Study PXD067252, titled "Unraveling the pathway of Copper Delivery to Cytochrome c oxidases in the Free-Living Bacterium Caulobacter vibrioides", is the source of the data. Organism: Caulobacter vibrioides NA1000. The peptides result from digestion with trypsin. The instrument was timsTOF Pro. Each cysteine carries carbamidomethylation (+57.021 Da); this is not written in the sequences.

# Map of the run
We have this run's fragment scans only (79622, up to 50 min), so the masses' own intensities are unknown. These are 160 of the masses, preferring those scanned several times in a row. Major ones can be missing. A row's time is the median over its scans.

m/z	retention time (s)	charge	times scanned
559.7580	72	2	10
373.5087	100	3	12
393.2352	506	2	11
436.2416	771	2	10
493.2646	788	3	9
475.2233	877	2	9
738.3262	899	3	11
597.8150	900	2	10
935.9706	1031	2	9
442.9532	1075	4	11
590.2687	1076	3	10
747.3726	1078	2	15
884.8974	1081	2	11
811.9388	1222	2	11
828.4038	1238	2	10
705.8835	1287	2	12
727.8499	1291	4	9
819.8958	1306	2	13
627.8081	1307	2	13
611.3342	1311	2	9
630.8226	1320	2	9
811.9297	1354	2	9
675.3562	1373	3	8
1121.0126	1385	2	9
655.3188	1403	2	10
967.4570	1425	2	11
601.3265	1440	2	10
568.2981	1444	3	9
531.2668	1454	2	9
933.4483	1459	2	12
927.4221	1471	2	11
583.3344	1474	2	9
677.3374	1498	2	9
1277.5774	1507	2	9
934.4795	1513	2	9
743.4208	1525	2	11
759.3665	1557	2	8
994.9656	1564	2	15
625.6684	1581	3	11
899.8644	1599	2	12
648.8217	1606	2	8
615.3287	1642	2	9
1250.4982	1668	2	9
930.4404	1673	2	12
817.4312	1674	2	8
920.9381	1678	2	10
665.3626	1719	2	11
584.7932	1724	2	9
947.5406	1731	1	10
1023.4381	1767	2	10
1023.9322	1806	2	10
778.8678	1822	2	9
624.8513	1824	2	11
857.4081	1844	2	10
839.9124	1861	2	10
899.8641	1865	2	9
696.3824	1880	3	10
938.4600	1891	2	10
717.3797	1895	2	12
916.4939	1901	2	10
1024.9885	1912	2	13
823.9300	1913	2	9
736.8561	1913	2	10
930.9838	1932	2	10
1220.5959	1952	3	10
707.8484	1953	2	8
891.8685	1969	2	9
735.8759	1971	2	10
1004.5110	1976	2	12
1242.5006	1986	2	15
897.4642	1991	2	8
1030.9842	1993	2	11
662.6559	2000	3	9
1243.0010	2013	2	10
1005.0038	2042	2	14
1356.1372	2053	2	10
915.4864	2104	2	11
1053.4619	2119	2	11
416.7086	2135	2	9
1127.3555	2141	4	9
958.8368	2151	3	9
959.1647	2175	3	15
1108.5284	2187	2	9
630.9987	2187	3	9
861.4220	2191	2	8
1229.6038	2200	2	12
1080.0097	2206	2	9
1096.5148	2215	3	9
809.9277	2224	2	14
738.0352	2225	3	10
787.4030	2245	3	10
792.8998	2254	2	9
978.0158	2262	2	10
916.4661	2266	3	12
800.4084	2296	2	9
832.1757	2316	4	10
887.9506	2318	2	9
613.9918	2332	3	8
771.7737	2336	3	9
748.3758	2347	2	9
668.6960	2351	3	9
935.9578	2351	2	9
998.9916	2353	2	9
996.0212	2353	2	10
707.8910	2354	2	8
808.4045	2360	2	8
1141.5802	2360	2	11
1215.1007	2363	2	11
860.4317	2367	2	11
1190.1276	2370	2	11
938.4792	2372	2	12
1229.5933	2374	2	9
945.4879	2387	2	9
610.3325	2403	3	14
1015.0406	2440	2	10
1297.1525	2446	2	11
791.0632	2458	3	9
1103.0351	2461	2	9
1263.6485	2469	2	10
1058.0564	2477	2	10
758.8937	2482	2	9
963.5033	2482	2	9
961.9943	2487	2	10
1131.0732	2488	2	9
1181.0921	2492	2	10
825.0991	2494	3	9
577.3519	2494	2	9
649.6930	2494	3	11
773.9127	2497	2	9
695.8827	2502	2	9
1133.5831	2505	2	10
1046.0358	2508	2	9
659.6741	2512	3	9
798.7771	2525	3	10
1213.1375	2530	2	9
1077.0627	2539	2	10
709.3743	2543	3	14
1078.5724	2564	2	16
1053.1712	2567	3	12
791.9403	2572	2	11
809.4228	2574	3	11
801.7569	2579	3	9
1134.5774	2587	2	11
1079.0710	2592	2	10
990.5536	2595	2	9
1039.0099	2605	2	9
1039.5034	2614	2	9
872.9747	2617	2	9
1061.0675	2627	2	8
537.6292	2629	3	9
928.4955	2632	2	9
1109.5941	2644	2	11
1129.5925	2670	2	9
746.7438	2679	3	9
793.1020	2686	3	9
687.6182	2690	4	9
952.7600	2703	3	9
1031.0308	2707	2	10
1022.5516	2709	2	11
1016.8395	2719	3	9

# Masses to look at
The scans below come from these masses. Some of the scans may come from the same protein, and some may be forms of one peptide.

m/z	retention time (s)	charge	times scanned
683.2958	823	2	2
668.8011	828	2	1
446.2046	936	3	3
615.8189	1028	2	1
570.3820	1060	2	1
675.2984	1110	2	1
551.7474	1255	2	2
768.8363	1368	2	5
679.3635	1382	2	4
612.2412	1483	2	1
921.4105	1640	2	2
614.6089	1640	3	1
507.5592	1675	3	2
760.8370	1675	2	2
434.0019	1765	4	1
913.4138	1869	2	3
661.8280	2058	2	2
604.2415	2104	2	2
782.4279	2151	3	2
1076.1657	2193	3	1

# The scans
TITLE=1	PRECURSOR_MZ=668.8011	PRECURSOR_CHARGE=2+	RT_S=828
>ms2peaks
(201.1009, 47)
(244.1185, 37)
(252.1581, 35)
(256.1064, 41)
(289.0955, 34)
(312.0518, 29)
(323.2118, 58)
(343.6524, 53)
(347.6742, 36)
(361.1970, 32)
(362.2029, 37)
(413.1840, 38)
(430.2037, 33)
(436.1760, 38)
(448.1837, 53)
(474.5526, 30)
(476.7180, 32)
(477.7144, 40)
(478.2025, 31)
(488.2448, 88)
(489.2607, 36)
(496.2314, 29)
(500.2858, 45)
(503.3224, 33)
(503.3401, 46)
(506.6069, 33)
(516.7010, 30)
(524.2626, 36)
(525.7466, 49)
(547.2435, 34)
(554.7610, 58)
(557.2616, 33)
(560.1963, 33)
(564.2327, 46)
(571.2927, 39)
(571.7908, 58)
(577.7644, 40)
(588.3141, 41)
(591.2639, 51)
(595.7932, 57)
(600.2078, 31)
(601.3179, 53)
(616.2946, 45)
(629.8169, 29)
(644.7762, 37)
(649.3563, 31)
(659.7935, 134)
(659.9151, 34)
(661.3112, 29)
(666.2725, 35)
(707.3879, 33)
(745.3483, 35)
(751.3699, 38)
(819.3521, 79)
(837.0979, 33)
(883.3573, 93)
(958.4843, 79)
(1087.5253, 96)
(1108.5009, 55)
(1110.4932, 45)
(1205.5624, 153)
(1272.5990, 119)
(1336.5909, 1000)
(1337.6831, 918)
Assigned peaks: y8 at 883.3573, y10 +PK at 1108.5009, y10^2 at 554.7610, y11 +P at 1205.5624, b11^2 at 591.2639, b7-H2O at 751.3699, precursor-H2O^2 at 659.7935, precursor at 1336.5909
Proposed sequence: MPPKPAM(ox)SGMHH, 0.70 / MPPKPAMSGM(ox)HH, 0.20

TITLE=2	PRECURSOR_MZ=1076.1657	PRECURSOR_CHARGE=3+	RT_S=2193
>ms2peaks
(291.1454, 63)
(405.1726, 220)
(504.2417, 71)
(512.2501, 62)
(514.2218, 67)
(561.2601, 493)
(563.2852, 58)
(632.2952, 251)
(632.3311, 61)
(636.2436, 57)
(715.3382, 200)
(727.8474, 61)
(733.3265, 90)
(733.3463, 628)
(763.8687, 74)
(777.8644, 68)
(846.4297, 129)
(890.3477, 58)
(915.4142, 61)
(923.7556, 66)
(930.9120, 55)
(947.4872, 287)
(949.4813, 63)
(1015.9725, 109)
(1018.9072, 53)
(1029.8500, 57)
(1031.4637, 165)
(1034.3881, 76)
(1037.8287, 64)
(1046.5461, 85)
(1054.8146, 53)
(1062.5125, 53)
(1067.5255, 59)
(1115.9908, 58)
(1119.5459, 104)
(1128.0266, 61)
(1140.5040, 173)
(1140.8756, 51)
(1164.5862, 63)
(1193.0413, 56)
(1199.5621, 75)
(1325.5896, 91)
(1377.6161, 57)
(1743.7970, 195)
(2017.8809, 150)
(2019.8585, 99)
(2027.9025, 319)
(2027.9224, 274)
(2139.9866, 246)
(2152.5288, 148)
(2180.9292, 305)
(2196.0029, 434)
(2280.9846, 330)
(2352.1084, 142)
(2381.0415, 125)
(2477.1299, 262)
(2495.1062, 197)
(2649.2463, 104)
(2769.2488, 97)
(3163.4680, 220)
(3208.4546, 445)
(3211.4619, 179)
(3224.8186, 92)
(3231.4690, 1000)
Assigned peaks: y3 +DDR at 405.1726, y4 +V at 504.2417, y5 +G at 561.2601, y6 +A at 632.2952, y7 +T at 733.3463, y8 +L at 846.4297, y9 +T at 947.4872, y10 +V at 1046.5461, y15^2 at 777.8644, y18^2 +GAM(ox) at 915.4142, y20 +PT at 2027.9224, y22 +PA at 2196.0029, y23 +R at 2352.1084, y26 +AWC at 2769.2488, b7 at 715.3382, b9 +CR at 1031.4637, b11 +PA at 1199.5621, b14^2 +PTG at 727.8474, b17 +AM(ox)A at 1743.7970, b20 +GGC at 2017.8809, b21 +Y at 2180.9292, b22^2 +V at 1140.5040, b23 +T at 2381.0415, y24-NH3 at 2495.1062
Proposed sequence: VTAADAWCRPAPTGAM(ox)AGGCYVTLTAGVDDR, 0.99

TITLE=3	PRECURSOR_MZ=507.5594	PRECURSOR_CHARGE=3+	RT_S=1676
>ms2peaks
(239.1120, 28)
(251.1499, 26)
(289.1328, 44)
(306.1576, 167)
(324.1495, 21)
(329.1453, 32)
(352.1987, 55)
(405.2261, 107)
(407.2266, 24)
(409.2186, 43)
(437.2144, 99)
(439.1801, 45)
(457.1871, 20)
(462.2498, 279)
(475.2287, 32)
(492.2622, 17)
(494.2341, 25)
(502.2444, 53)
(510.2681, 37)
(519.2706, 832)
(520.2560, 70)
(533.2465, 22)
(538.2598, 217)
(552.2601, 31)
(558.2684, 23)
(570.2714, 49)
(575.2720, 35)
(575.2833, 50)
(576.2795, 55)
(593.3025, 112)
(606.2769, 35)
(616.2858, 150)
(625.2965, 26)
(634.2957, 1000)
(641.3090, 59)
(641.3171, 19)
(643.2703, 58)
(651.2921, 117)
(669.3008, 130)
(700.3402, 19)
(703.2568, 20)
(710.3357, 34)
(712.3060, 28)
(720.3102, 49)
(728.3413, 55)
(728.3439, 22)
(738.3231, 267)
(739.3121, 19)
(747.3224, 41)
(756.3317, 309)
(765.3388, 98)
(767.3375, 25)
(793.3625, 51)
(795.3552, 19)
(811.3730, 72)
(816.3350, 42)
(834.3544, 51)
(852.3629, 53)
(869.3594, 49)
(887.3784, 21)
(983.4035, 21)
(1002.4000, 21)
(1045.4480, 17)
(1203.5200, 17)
Assigned peaks: y2 +MR at 306.1576, y3 +V at 405.2261, y4 +G at 462.2498, y5 +G at 519.2706, y6 +D at 634.2957, y7 +M at 765.3388, y8 +S at 852.3629, y9 +M at 983.4035, b4 at 437.2144, b5 +T at 538.2598, b6 +M at 669.3008, b7 +S at 756.3317, b8 +M at 887.3784, b9 +D at 1002.4000, y2-NH3 at 289.1328, y5-NH3 at 502.2444, y6-H2O at 616.2858, y7-H2O at 747.3224, y8-H2O at 834.3544, y11-H2O at 1203.5200, b5-H2O at 520.2560, b6-H2O at 651.2921, b7-H2O at 738.3231, b8-H2O at 869.3594, a4 at 409.2186, a5 at 510.2681, a6 at 641.3090, a7 at 728.3413, internal HT at 239.1120, internal IH at 251.1499, internal DGGV at 329.1453, internal IHT at 352.1987, internal HTMS at 457.1871
Proposed sequence: GEIHTMSMDGGVMR, 0.99

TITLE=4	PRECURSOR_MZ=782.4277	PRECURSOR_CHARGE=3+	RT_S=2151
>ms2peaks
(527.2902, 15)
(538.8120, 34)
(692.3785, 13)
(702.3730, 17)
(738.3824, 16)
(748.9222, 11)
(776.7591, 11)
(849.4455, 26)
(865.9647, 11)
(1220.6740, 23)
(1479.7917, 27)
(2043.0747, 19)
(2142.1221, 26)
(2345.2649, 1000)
Assigned peaks: y8 at 702.3730, y9 +F at 849.4455, y15 at 1479.7917, b5 at 527.2902, b7 +PN at 738.3824, b10^2 +KPI at 538.8120, b12 +GS at 1220.6740, b13^2 +Y at 692.3785, b14^2 +L at 748.9222, b16^2 +FS at 865.9647, b20 at 2043.0747, b21 +V at 2142.1221, precursor-NH3^3 at 776.7591, precursor at 2345.2649
Proposed sequence: AGLREPNKPIGSYLFSGPTGVGK, 0.99

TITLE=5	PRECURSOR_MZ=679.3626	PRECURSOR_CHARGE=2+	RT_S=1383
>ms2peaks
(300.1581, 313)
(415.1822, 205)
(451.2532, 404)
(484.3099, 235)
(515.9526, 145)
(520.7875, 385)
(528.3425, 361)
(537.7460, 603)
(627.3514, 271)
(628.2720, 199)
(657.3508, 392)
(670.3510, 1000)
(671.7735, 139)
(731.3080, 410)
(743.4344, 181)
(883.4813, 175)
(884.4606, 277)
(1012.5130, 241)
Assigned peaks: no assignments
Proposed sequence: not identified

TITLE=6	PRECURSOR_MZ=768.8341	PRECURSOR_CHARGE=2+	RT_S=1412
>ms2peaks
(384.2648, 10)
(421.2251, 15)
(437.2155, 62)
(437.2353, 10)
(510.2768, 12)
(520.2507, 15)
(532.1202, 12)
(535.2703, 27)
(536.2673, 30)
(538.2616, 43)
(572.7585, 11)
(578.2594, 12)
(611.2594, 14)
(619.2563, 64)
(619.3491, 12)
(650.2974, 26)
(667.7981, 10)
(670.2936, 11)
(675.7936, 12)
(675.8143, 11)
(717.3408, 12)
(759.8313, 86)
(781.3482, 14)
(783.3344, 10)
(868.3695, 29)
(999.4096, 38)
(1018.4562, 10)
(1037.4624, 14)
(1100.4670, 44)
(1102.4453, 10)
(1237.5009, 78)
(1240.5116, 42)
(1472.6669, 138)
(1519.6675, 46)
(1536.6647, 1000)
Compared with scan 3, this peptide measures about 16.00 Da heavier. Shared peaks include scan 3's b4 and b5. Moved by the same mass: that scan's y3 to 421.2251, y5 to 535.2703, y6 to 650.2974, y7 to 781.3482, y8 to 868.3695.
Assigned peaks: y3 +VM(ox)R at 421.2251, y5 +GG at 535.2703, y6 +D at 650.2974, y7 +M at 781.3482, y8 +S at 868.3695, y9 +M at 999.4096, y10 +T at 1100.4670, y11 +H at 1237.5009, y11^2 at 619.2563, y12^2 +I at 675.7936, b4 at 437.2155, b5 +T at 538.2616, y7-CH4SO at 717.3408, b5-H2O at 520.2507, precursor-H2O^2 at 759.8313, precursor at 1536.6647
Proposed sequence: GEIHTMSMDGGVM(ox)R, 0.99

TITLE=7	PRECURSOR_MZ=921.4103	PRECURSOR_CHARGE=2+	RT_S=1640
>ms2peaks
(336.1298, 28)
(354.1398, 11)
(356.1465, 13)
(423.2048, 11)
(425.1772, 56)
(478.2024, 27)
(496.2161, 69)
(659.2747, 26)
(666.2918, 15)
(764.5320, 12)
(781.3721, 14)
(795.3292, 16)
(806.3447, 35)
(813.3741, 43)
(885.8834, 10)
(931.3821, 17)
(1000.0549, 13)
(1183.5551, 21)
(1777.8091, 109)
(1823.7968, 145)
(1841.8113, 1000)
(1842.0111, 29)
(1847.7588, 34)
Assigned peaks: y3 +M(ox)TR at 423.2048, y5 +QD at 666.2918, y6 +E at 795.3292, y9 +FLQ at 1183.5551, y13^2 at 813.3741, b3 +ESH at 354.1398, b4 +A at 425.1772, b5 +A at 496.2161, b6 +Y at 659.2747, b7 +F at 806.3447, y13-CH4SO^2 at 781.3721, b3-H2O at 336.1298, b5-H2O at 478.2024, precursor at 1841.8113
Proposed sequence: ESHAAYFLQEQDM(ox)TR, 0.99

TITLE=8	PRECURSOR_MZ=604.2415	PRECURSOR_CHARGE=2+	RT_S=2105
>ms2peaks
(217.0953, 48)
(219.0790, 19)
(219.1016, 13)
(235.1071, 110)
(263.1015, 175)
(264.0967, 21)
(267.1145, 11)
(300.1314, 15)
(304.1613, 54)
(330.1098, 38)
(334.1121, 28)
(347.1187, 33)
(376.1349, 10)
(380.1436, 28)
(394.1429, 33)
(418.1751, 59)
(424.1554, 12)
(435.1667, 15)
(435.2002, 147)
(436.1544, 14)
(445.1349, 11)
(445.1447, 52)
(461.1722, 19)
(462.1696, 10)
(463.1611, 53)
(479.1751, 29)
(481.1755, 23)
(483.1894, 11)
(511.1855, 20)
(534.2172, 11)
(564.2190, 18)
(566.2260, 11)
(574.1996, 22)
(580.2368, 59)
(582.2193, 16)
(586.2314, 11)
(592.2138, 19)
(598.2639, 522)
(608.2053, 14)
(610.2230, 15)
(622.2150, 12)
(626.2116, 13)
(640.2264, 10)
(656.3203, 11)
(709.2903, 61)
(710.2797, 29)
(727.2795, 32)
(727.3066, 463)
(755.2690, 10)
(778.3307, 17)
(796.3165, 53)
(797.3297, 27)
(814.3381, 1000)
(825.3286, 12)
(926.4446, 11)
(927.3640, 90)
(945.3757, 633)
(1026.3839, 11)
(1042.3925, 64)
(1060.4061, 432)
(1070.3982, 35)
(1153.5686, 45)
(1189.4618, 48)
Assigned peaks: y2 +ER at 304.1613, y3 +M at 435.2002, y4 +Y at 598.2639, y5 +E at 727.3066, y6 +S at 814.3381, y7 +M at 945.3757, y8 +D at 1060.4061, b2 +FD at 263.1015, b3 +M at 394.1429, b4 +S at 481.1755, b5 +E at 610.2230, y3-NH3 at 418.1751, y5-H2O at 709.2903, y5-NH3 at 710.2797, y7-H2O at 927.3640, y8-H2O at 1042.3925, b3-H2O at 376.1349, b4-H2O at 463.1611, b6-H2O at 755.2690, a2 at 235.1071, a5 at 582.2193, internal MS at 219.0790, internal SEY at 380.1436, internal EYM at 424.1554, internal MSEY at 511.1855
Proposed sequence: FDMSEYMER, 0.99

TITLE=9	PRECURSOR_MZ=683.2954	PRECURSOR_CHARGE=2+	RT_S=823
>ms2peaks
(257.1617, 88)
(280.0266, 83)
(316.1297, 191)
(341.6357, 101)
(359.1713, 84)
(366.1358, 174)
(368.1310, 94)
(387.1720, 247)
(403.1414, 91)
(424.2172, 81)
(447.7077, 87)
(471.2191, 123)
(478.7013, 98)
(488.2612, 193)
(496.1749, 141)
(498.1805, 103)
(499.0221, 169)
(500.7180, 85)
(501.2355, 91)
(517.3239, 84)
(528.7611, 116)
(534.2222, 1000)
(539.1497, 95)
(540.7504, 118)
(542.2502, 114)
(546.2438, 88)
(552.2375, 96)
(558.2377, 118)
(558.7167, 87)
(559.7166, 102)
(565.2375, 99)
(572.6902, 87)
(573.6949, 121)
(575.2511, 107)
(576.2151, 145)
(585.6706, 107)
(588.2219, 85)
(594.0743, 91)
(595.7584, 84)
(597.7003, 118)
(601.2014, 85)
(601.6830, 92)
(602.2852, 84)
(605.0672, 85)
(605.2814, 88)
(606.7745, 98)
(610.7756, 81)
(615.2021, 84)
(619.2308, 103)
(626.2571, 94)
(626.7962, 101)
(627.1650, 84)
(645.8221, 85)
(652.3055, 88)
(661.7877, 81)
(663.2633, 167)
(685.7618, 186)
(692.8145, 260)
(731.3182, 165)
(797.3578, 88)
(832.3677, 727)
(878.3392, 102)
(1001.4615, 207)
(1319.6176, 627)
Assigned peaks: y3 +M(ox)AE at 366.1358, y5 +PA at 534.2222, y6 +E at 663.2633, b3 +AGK at 257.1617, b6 +TDE at 602.2852, b8 +TE at 832.3677, b11-H2O^2 at 565.2375, internal PAM(ox)A at 387.1720
Proposed sequence: AGKTDETEPAM(ox)AE, 0.90

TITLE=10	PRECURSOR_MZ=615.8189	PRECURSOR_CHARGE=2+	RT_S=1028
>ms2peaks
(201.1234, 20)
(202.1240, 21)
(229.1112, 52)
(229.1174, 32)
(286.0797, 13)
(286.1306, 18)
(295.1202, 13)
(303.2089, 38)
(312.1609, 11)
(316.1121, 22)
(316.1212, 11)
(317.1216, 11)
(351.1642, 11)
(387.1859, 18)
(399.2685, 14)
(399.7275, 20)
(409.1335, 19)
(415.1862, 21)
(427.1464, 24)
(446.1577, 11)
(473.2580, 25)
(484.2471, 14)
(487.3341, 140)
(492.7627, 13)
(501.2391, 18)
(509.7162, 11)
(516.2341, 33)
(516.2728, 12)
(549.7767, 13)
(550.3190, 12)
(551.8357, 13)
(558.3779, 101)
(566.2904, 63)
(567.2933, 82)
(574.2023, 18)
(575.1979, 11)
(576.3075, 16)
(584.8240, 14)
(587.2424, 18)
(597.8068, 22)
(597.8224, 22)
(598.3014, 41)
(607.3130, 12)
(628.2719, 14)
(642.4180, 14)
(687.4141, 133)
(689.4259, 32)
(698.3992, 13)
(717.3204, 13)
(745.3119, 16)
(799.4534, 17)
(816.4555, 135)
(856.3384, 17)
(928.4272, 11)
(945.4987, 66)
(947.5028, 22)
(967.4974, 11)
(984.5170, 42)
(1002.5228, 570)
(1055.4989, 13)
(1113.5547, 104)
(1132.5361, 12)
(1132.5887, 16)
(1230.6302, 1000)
Assigned peaks: y2 +KR at 303.2089, y4 +AL at 487.3341, y5 +A at 558.3779, y6 +E at 687.4141, y7 +E at 816.4555, y8 +E at 945.4987, y8^2 at 473.2580, y9 +G at 1002.5228, y10^2 +E at 566.2904, b2 +VE at 229.1174, b4 +GE at 415.1862, b9 at 928.4272, y3-NH3 at 399.2685, y7-H2O^2 at 399.7275, y9-H2O at 984.5170, y9-H2O^2 at 492.7627, y10-H2O at 1113.5547, a2 at 201.1234, a4 at 387.1859, precursor-NH3^2 at 607.3130, precursor at 1230.6302, internal EGE at 316.1121
Proposed sequence: VEGEEEAALKR, 0.99

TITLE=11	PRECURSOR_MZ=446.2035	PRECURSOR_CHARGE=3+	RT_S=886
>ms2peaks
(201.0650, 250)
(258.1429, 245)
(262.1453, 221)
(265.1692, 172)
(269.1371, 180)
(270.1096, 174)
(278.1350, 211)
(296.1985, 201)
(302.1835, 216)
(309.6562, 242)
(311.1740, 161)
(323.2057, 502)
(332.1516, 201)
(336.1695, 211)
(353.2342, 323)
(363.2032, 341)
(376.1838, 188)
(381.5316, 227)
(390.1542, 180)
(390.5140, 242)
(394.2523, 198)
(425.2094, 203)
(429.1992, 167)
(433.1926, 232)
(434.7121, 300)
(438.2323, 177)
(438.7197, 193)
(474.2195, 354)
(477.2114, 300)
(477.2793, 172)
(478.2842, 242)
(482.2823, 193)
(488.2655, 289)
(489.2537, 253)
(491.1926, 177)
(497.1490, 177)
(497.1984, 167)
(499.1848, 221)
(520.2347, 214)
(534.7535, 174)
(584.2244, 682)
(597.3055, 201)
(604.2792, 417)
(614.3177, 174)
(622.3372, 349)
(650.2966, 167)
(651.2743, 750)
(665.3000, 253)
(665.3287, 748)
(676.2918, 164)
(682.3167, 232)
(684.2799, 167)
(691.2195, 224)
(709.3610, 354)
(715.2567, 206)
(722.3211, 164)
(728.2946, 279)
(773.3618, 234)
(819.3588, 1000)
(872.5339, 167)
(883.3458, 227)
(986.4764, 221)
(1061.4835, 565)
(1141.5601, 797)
Assigned peaks: y4 at 497.1984, y5 +S at 584.2244, y6 +M at 715.2567, y8 +PA at 883.3458, b6 at 622.3372, y4-CH4SO at 433.1926, y8-CH4SO at 819.3588, y11-CH4SO at 1141.5601
Proposed sequence: MPPKPAMSGM(ox)HH, 0.90

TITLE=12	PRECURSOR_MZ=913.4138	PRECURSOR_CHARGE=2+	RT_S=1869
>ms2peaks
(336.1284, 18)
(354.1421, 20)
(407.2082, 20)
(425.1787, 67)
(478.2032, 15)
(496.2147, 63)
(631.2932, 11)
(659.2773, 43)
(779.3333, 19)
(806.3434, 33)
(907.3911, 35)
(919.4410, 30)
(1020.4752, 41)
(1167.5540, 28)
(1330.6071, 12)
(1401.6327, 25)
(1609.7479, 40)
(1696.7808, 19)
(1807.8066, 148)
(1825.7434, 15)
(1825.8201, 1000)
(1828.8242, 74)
Against scan 7, this peptide measures about 15.99 Da lighter. The peaks in common include that scan's b3, b4, b5, b6 and b7. Shifted by that mass: scan 7's y3 to 407.2082, y6 to 779.3333, y9 to 1167.5540.
Assigned peaks: y3 +MTR at 407.2082, y6 +EQD at 779.3333, y7 +Q at 907.3911, y8 +L at 1020.4752, y9 +F at 1167.5540, y10 +Y at 1330.6071, y11 +A at 1401.6327, y13 +HA at 1609.7479, y14 +S at 1696.7808, b3 +ESH at 354.1421, b4 +A at 425.1787, b5 +A at 496.2147, b6 +Y at 659.2773, b7 +F at 806.3434, b8 +L at 919.4410, b3-H2O at 336.1284, b5-H2O at 478.2032, precursor at 1825.8201
Proposed sequence: ESHAAYFLQEQDMTR, 0.99

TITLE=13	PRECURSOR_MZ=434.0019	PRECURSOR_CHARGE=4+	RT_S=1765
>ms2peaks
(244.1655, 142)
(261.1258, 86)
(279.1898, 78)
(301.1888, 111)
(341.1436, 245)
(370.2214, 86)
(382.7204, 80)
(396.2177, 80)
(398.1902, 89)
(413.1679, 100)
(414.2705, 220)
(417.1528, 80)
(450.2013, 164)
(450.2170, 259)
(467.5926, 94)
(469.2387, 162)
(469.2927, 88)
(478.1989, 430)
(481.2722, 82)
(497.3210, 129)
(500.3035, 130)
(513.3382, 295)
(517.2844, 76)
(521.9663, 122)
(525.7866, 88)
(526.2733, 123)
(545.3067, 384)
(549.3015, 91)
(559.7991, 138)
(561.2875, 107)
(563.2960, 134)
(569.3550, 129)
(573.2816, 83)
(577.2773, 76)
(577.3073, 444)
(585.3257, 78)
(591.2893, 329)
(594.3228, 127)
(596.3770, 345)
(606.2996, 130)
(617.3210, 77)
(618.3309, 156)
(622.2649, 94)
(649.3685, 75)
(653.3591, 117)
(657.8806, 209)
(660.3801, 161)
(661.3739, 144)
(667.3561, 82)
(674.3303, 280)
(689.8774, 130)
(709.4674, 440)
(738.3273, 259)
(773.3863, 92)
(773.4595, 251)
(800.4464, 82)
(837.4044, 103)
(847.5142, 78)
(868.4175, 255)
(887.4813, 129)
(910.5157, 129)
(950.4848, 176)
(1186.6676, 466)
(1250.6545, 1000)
Assigned peaks: y2 +PK at 244.1655, y3 +G at 301.1888, y4 +I at 414.2705, y5 +V at 513.3382, y6 +M(ox) at 660.3801, y7 +I at 773.4595, y8 +H at 910.5157, y11^2 +GAD at 577.3073, y12 +P at 1250.6545, y13^2 +K at 689.8774, y6-CH4SO at 596.3770, y11-CH4SO^2 at 545.3067, y12-NH3^2 at 617.3210, y13-CH4SO^2 at 657.8806, internal PGAD at 341.1436, internal PGADHI at 591.2893
Proposed sequence: AVALKPGADHIM(ox)VIGPK, 0.99

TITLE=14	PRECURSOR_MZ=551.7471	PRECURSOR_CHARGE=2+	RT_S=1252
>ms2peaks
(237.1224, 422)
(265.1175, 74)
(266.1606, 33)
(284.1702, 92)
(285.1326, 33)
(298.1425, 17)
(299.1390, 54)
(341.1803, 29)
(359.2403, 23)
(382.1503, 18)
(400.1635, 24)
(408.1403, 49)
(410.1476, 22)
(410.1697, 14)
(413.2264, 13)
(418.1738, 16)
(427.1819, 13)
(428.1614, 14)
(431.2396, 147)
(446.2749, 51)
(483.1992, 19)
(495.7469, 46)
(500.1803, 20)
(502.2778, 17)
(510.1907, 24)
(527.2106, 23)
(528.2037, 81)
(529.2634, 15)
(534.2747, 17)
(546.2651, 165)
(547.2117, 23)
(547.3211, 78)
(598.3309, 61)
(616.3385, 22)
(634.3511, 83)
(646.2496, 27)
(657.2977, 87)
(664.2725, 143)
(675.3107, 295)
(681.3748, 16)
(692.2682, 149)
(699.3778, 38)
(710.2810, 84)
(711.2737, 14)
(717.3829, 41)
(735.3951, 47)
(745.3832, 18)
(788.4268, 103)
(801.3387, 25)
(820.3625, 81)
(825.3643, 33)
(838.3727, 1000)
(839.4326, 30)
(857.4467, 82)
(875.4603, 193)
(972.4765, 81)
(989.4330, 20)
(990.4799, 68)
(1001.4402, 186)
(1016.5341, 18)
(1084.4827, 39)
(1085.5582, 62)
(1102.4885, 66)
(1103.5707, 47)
Assigned peaks: y2 +HK at 284.1702, y3 +F at 431.2396, y4 +D at 546.2651, y5 +E at 675.3107, y6 +Y at 838.3727, y7 +Y at 1001.4402, b2 +TY at 265.1175, y2-H2O at 266.1606, y3-H2O at 413.2264, y5-H2O at 657.2977, y6-H2O at 820.3625, b3-H2O at 410.1697, a2 at 237.1224, precursor at 1102.4885, internal FH at 285.1326, internal DFH at 400.1635, internal YED at 408.1403
Proposed sequence: TYYEDFHK, 0.99

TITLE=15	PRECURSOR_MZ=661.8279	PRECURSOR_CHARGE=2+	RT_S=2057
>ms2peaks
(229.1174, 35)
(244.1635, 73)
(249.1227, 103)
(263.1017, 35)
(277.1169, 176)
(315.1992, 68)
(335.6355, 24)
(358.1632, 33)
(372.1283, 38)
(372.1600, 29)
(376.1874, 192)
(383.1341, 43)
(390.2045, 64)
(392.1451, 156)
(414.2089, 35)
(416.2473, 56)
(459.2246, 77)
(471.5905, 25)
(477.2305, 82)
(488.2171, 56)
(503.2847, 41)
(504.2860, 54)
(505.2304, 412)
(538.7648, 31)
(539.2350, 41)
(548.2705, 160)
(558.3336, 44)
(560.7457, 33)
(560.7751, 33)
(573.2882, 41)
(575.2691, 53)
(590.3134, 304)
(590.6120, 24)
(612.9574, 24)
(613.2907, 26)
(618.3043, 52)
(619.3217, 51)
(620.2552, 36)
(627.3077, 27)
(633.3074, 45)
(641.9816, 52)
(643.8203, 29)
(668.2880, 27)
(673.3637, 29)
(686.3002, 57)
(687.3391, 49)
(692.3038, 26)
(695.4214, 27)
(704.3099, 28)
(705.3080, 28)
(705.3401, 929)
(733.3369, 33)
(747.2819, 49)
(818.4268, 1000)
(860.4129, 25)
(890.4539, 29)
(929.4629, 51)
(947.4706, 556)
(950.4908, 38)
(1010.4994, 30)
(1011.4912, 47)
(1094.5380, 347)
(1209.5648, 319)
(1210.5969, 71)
Assigned peaks: y2 +PK at 244.1635, y3 +A at 315.1992, y4 +T at 416.2473, y5 +S at 503.2847, y6 +S at 590.3134, y7 +D at 705.3401, y8 +I at 818.4268, y9 +E at 947.4706, y10 +F at 1094.5380, y11 +D at 1209.5648, b2 +ID at 229.1174, b3 +F at 376.1874, b4 +E at 505.2304, b5 +I at 618.3043, b6 +D at 733.3369, y6-NH3 at 573.2882, y7-H2O at 687.3391, y9-H2O at 929.4629, y10-H2O^2 at 538.7648, a4 at 477.2305, internal FE-CO at 249.1227, internal DF at 263.1017, internal FE at 277.1169, internal EID at 358.1632, internal FEI at 390.2045, internal DFE at 392.1451
Proposed sequence: IDFEIDSSTAPK, 0.99

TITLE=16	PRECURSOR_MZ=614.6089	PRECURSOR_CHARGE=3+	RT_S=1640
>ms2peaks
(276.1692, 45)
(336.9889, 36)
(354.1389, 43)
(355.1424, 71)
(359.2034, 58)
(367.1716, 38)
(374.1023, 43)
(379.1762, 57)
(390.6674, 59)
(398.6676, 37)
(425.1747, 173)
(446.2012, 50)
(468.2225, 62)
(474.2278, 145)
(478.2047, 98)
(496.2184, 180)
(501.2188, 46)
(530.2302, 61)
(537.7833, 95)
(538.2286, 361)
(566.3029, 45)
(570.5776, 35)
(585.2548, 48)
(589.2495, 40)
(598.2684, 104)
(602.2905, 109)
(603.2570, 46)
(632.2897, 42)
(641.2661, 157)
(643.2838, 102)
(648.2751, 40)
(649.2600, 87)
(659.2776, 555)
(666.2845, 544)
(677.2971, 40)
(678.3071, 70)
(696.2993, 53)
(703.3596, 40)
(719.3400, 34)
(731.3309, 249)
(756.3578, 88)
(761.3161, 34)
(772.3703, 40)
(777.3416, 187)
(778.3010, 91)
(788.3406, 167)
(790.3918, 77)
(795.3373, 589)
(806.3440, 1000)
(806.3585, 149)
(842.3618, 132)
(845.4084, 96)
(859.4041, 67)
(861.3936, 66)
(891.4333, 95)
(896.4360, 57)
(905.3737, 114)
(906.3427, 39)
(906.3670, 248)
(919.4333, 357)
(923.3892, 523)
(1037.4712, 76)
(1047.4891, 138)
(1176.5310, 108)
The same neutral mass as scan 7, at another charge and at about the same time. Recurring here: scan 7's b3, b4, b5, b6, b7, y5 and y6.
Assigned peaks: y2 +TR at 276.1692, y4 +DM(ox) at 538.2286, y5 +Q at 666.2845, y6 +E at 795.3373, y7 +Q at 923.3892, b3 +ESH at 354.1389, b4 +A at 425.1747, b5 +A at 496.2184, b6 +Y at 659.2776, b7 +F at 806.3440, b8 +L at 919.4333, b9 +Q at 1047.4891, b10 +E at 1176.5310, y3-CH4SO at 359.2034, y4-CH4SO at 474.2278, y5-CH4SO at 602.2905, y5-H2O at 648.2751, y5-NH3 at 649.2600, y6-CH4SO at 731.3309, y6-NH3 at 778.3010, y7-H2O at 905.3737, y7-NH3 at 906.3670, b5-H2O at 478.2047, b6-H2O at 641.2661, b7-H2O at 788.3406, a5 at 468.2225, a8 at 891.4333, internal SHAA at 367.1716
Proposed sequence: ESHAAYFLQEQDM(ox)TR, 0.99

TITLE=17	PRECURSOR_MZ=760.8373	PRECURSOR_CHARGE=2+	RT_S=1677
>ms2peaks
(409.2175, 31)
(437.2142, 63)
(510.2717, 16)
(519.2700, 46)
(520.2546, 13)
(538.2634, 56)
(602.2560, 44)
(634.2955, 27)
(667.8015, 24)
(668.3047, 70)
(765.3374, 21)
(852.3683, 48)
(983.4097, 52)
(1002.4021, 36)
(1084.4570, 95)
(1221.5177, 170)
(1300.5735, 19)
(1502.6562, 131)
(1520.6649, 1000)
Same neutral mass as scan 3, in a different charge state and at about the same time. Shared peaks include that scan's b4, b5, b9, y5, y6, y7, y8 and y9.
Assigned peaks: y5 at 519.2700, y6 +D at 634.2955, y7 +M at 765.3374, y8 +S at 852.3683, y9 +M at 983.4097, y10 +T at 1084.4570, y11 +H at 1221.5177, y12^2 +I at 667.8015, b4 at 437.2142, b5 +T at 538.2634, b9 at 1002.4021, y11-H2O^2 at 602.2560, b5-H2O at 520.2546, a4 at 409.2175, precursor at 1520.6649
Proposed sequence: GEIHTMSMDGGVMR, 0.99

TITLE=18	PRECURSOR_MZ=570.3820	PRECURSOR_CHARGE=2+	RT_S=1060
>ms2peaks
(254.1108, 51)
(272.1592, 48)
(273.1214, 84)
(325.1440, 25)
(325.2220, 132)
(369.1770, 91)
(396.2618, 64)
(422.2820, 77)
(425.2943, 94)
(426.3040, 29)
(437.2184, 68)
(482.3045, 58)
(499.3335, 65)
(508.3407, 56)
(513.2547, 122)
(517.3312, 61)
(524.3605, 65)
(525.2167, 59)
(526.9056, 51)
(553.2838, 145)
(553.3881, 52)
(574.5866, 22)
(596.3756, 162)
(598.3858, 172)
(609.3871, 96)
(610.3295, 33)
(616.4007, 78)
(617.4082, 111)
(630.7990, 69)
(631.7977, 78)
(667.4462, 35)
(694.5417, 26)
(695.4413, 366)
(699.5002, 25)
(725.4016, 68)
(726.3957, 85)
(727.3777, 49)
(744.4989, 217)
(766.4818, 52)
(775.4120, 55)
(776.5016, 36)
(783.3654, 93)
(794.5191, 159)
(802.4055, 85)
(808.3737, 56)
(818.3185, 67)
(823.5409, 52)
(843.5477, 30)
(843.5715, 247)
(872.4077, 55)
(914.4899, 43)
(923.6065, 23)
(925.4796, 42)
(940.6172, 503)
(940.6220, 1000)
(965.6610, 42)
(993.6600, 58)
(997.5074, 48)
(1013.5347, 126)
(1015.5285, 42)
Assigned peaks: y5 at 517.3312, y6 +V at 616.4007, y7 +K at 744.4989, y8 +V at 843.5715, y8^2 at 422.2820, y9 +P at 940.6172, b4 at 396.2618, b5 +K at 524.3605, b10 at 993.6600, y5-H2O at 499.3335, y6-H2O at 598.3858, y9-NH3 at 923.6065, internal VTA at 272.1592, internal KPV at 325.2220, internal PVKVTA at 596.3756
Proposed sequence: AKPVKVTAVVK, 0.99

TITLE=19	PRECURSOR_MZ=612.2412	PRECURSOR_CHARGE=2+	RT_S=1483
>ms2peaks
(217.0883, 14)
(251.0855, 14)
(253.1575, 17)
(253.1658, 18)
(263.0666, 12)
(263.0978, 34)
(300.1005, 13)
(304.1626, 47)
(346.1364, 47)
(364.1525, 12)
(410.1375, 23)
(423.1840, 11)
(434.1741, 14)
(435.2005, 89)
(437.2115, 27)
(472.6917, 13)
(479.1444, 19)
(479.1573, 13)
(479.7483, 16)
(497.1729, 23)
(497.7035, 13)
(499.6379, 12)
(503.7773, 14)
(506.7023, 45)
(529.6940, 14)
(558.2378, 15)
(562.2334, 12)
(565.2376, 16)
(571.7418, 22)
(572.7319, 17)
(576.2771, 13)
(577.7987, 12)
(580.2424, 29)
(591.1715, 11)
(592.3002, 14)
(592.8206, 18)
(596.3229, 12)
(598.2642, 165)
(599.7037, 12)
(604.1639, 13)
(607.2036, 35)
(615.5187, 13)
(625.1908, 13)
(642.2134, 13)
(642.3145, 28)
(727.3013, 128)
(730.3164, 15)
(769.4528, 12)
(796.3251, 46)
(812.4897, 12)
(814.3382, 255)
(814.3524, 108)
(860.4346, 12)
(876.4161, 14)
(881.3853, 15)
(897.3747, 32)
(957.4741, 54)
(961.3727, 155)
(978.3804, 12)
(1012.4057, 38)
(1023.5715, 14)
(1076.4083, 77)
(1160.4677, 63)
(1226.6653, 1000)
Compared with scan 8, the neutral mass is about 16.00 Da heavier. Recurring here: scan 8's b2, y2, y3, y4, y5 and y6. Shifted by that mass: that scan's b3 to 410.1375, b4 to 497.1729, y7 to 961.3727, y8 to 1076.4083.
Assigned peaks: y2 +ER at 304.1626, y3 +M at 435.2005, y4 +Y at 598.2642, y5 +E at 727.3013, y5^2 at 364.1525, y6 +S at 814.3382, y7 +M(ox) at 961.3727, y8 +D at 1076.4083, b2 +FD at 263.0978, b3 +M(ox) at 410.1375, b4 +S at 497.1729, y6-H2O at 796.3251, y7-CH4SO at 897.3747, y8-CH4SO at 1012.4057, y8-H2O^2 at 529.6940, b3-CH4SO at 346.1364, b4-H2O at 479.1573, precursor-CH4SO^2 at 580.2424, internal DM(ox)SE at 479.1444
Proposed sequence: FDM(ox)SEYMER, 0.99

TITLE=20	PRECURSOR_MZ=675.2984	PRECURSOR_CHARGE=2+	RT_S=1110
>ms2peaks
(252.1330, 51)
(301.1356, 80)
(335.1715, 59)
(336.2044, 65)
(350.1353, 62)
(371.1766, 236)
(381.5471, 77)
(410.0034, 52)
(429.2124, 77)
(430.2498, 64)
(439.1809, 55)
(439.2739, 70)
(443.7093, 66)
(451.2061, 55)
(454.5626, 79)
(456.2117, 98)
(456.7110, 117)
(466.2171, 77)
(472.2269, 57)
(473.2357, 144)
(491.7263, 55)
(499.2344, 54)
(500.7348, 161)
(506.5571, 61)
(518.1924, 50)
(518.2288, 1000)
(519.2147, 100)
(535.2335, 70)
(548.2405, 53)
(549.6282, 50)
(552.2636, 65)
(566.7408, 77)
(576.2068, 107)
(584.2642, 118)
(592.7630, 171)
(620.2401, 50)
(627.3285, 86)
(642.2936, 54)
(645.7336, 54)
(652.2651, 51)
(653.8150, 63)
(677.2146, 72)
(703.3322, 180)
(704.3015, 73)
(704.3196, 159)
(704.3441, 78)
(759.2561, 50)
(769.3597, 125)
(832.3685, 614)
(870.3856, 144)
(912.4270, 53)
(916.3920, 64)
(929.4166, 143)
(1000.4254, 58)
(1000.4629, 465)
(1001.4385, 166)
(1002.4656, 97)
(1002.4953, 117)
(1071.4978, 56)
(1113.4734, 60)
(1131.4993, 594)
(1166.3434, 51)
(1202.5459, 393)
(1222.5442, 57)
Compared with scan 9, the neutral mass is about 15.99 Da lighter. Shared peaks include scan 9's b8. Shifted by that mass: scan 9's y3 to 350.1353, y5 to 518.2288.
Assigned peaks: y3 +MAE at 350.1353, y5 +PA at 518.2288, b5 at 473.2357, b7 +ET at 703.3322, b8 +E at 832.3685, b9 +P at 929.4166, b10 +A at 1000.4629, b10^2 at 500.7348, b11 +M at 1131.4993, b12 +A at 1202.5459, b5-NH3 at 456.2117, b6-H2O at 584.2642, b10-H2O^2 at 491.7263, b11-H2O at 1113.4734, b12-H2O^2 at 592.7630, internal PAMA at 371.1766
Proposed sequence: AGKTDETEPAMAE, 0.99

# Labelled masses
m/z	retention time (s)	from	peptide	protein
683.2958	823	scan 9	AGKTDETEPAM(ox)AE	clpA
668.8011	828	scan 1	MPPKPAM(ox)SGMHH (site uncertain)	Copper(I)-binding protein (A0A0H3CFF5)
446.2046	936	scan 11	MPPKPAMSGM(ox)HH	Copper(I)-binding protein (A0A0H3CFF5)
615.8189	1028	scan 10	VEGEEEAALKR	clpA
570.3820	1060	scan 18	AKPVKVTAVVK	Copper(I)-binding protein (A0A0H3CFF5)
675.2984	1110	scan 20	AGKTDETEPAMAE	clpA
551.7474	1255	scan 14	TYYEDFHK	clpA
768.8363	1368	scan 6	GEIHTMSMDGGVM(ox)R	Copper(I)-binding protein (A0A0H3CFF5)
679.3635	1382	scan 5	unlabelled	-
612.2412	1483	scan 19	FDM(ox)SEYMER	clpA
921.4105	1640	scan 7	ESHAAYFLQEQDM(ox)TR	clpA
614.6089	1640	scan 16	ESHAAYFLQEQDM(ox)TR	clpA
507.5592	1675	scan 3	GEIHTMSMDGGVMR	Copper(I)-binding protein (A0A0H3CFF5)
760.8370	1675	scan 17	GEIHTMSMDGGVMR	Copper(I)-binding protein (A0A0H3CFF5)
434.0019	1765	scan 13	AVALKPGADHIM(ox)VIGPK	Copper(I)-binding protein (A0A0H3CFF5)
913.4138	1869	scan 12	ESHAAYFLQEQDMTR	clpA
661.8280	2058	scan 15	IDFEIDSSTAPK	clpA
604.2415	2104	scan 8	FDMSEYMER	clpA
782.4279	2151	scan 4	AGLREPNKPIGSYLFSGPTGVGK	clpA
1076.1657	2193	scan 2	VTAADAWCRPAPTGAM(ox)AGGCYVTLTAGVDDR	Copper(I)-binding protein (A0A0H3CFF5)

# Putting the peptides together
- Scans 1, 2, 3, 6, 11, 13, 17 and 18: 5 peptides of Copper(I)-binding protein (CCNA_03617, A0A0H3CFF5). These scans cover residues 25-55, 67-80, 95-111 and 129-151 of its 151 residues.
- Scans 4, 7, 8, 9, 10, 12, 14, 15, 16, 19 and 20: 7 peptides of ATP-dependent clp protease ATP-binding subunit ClpA (clpA, A0A0H3C9D6). These scans cover residues 118-132, 375-382, 491-513, 531-539, 636-646 and 752-776 of its 776 residues.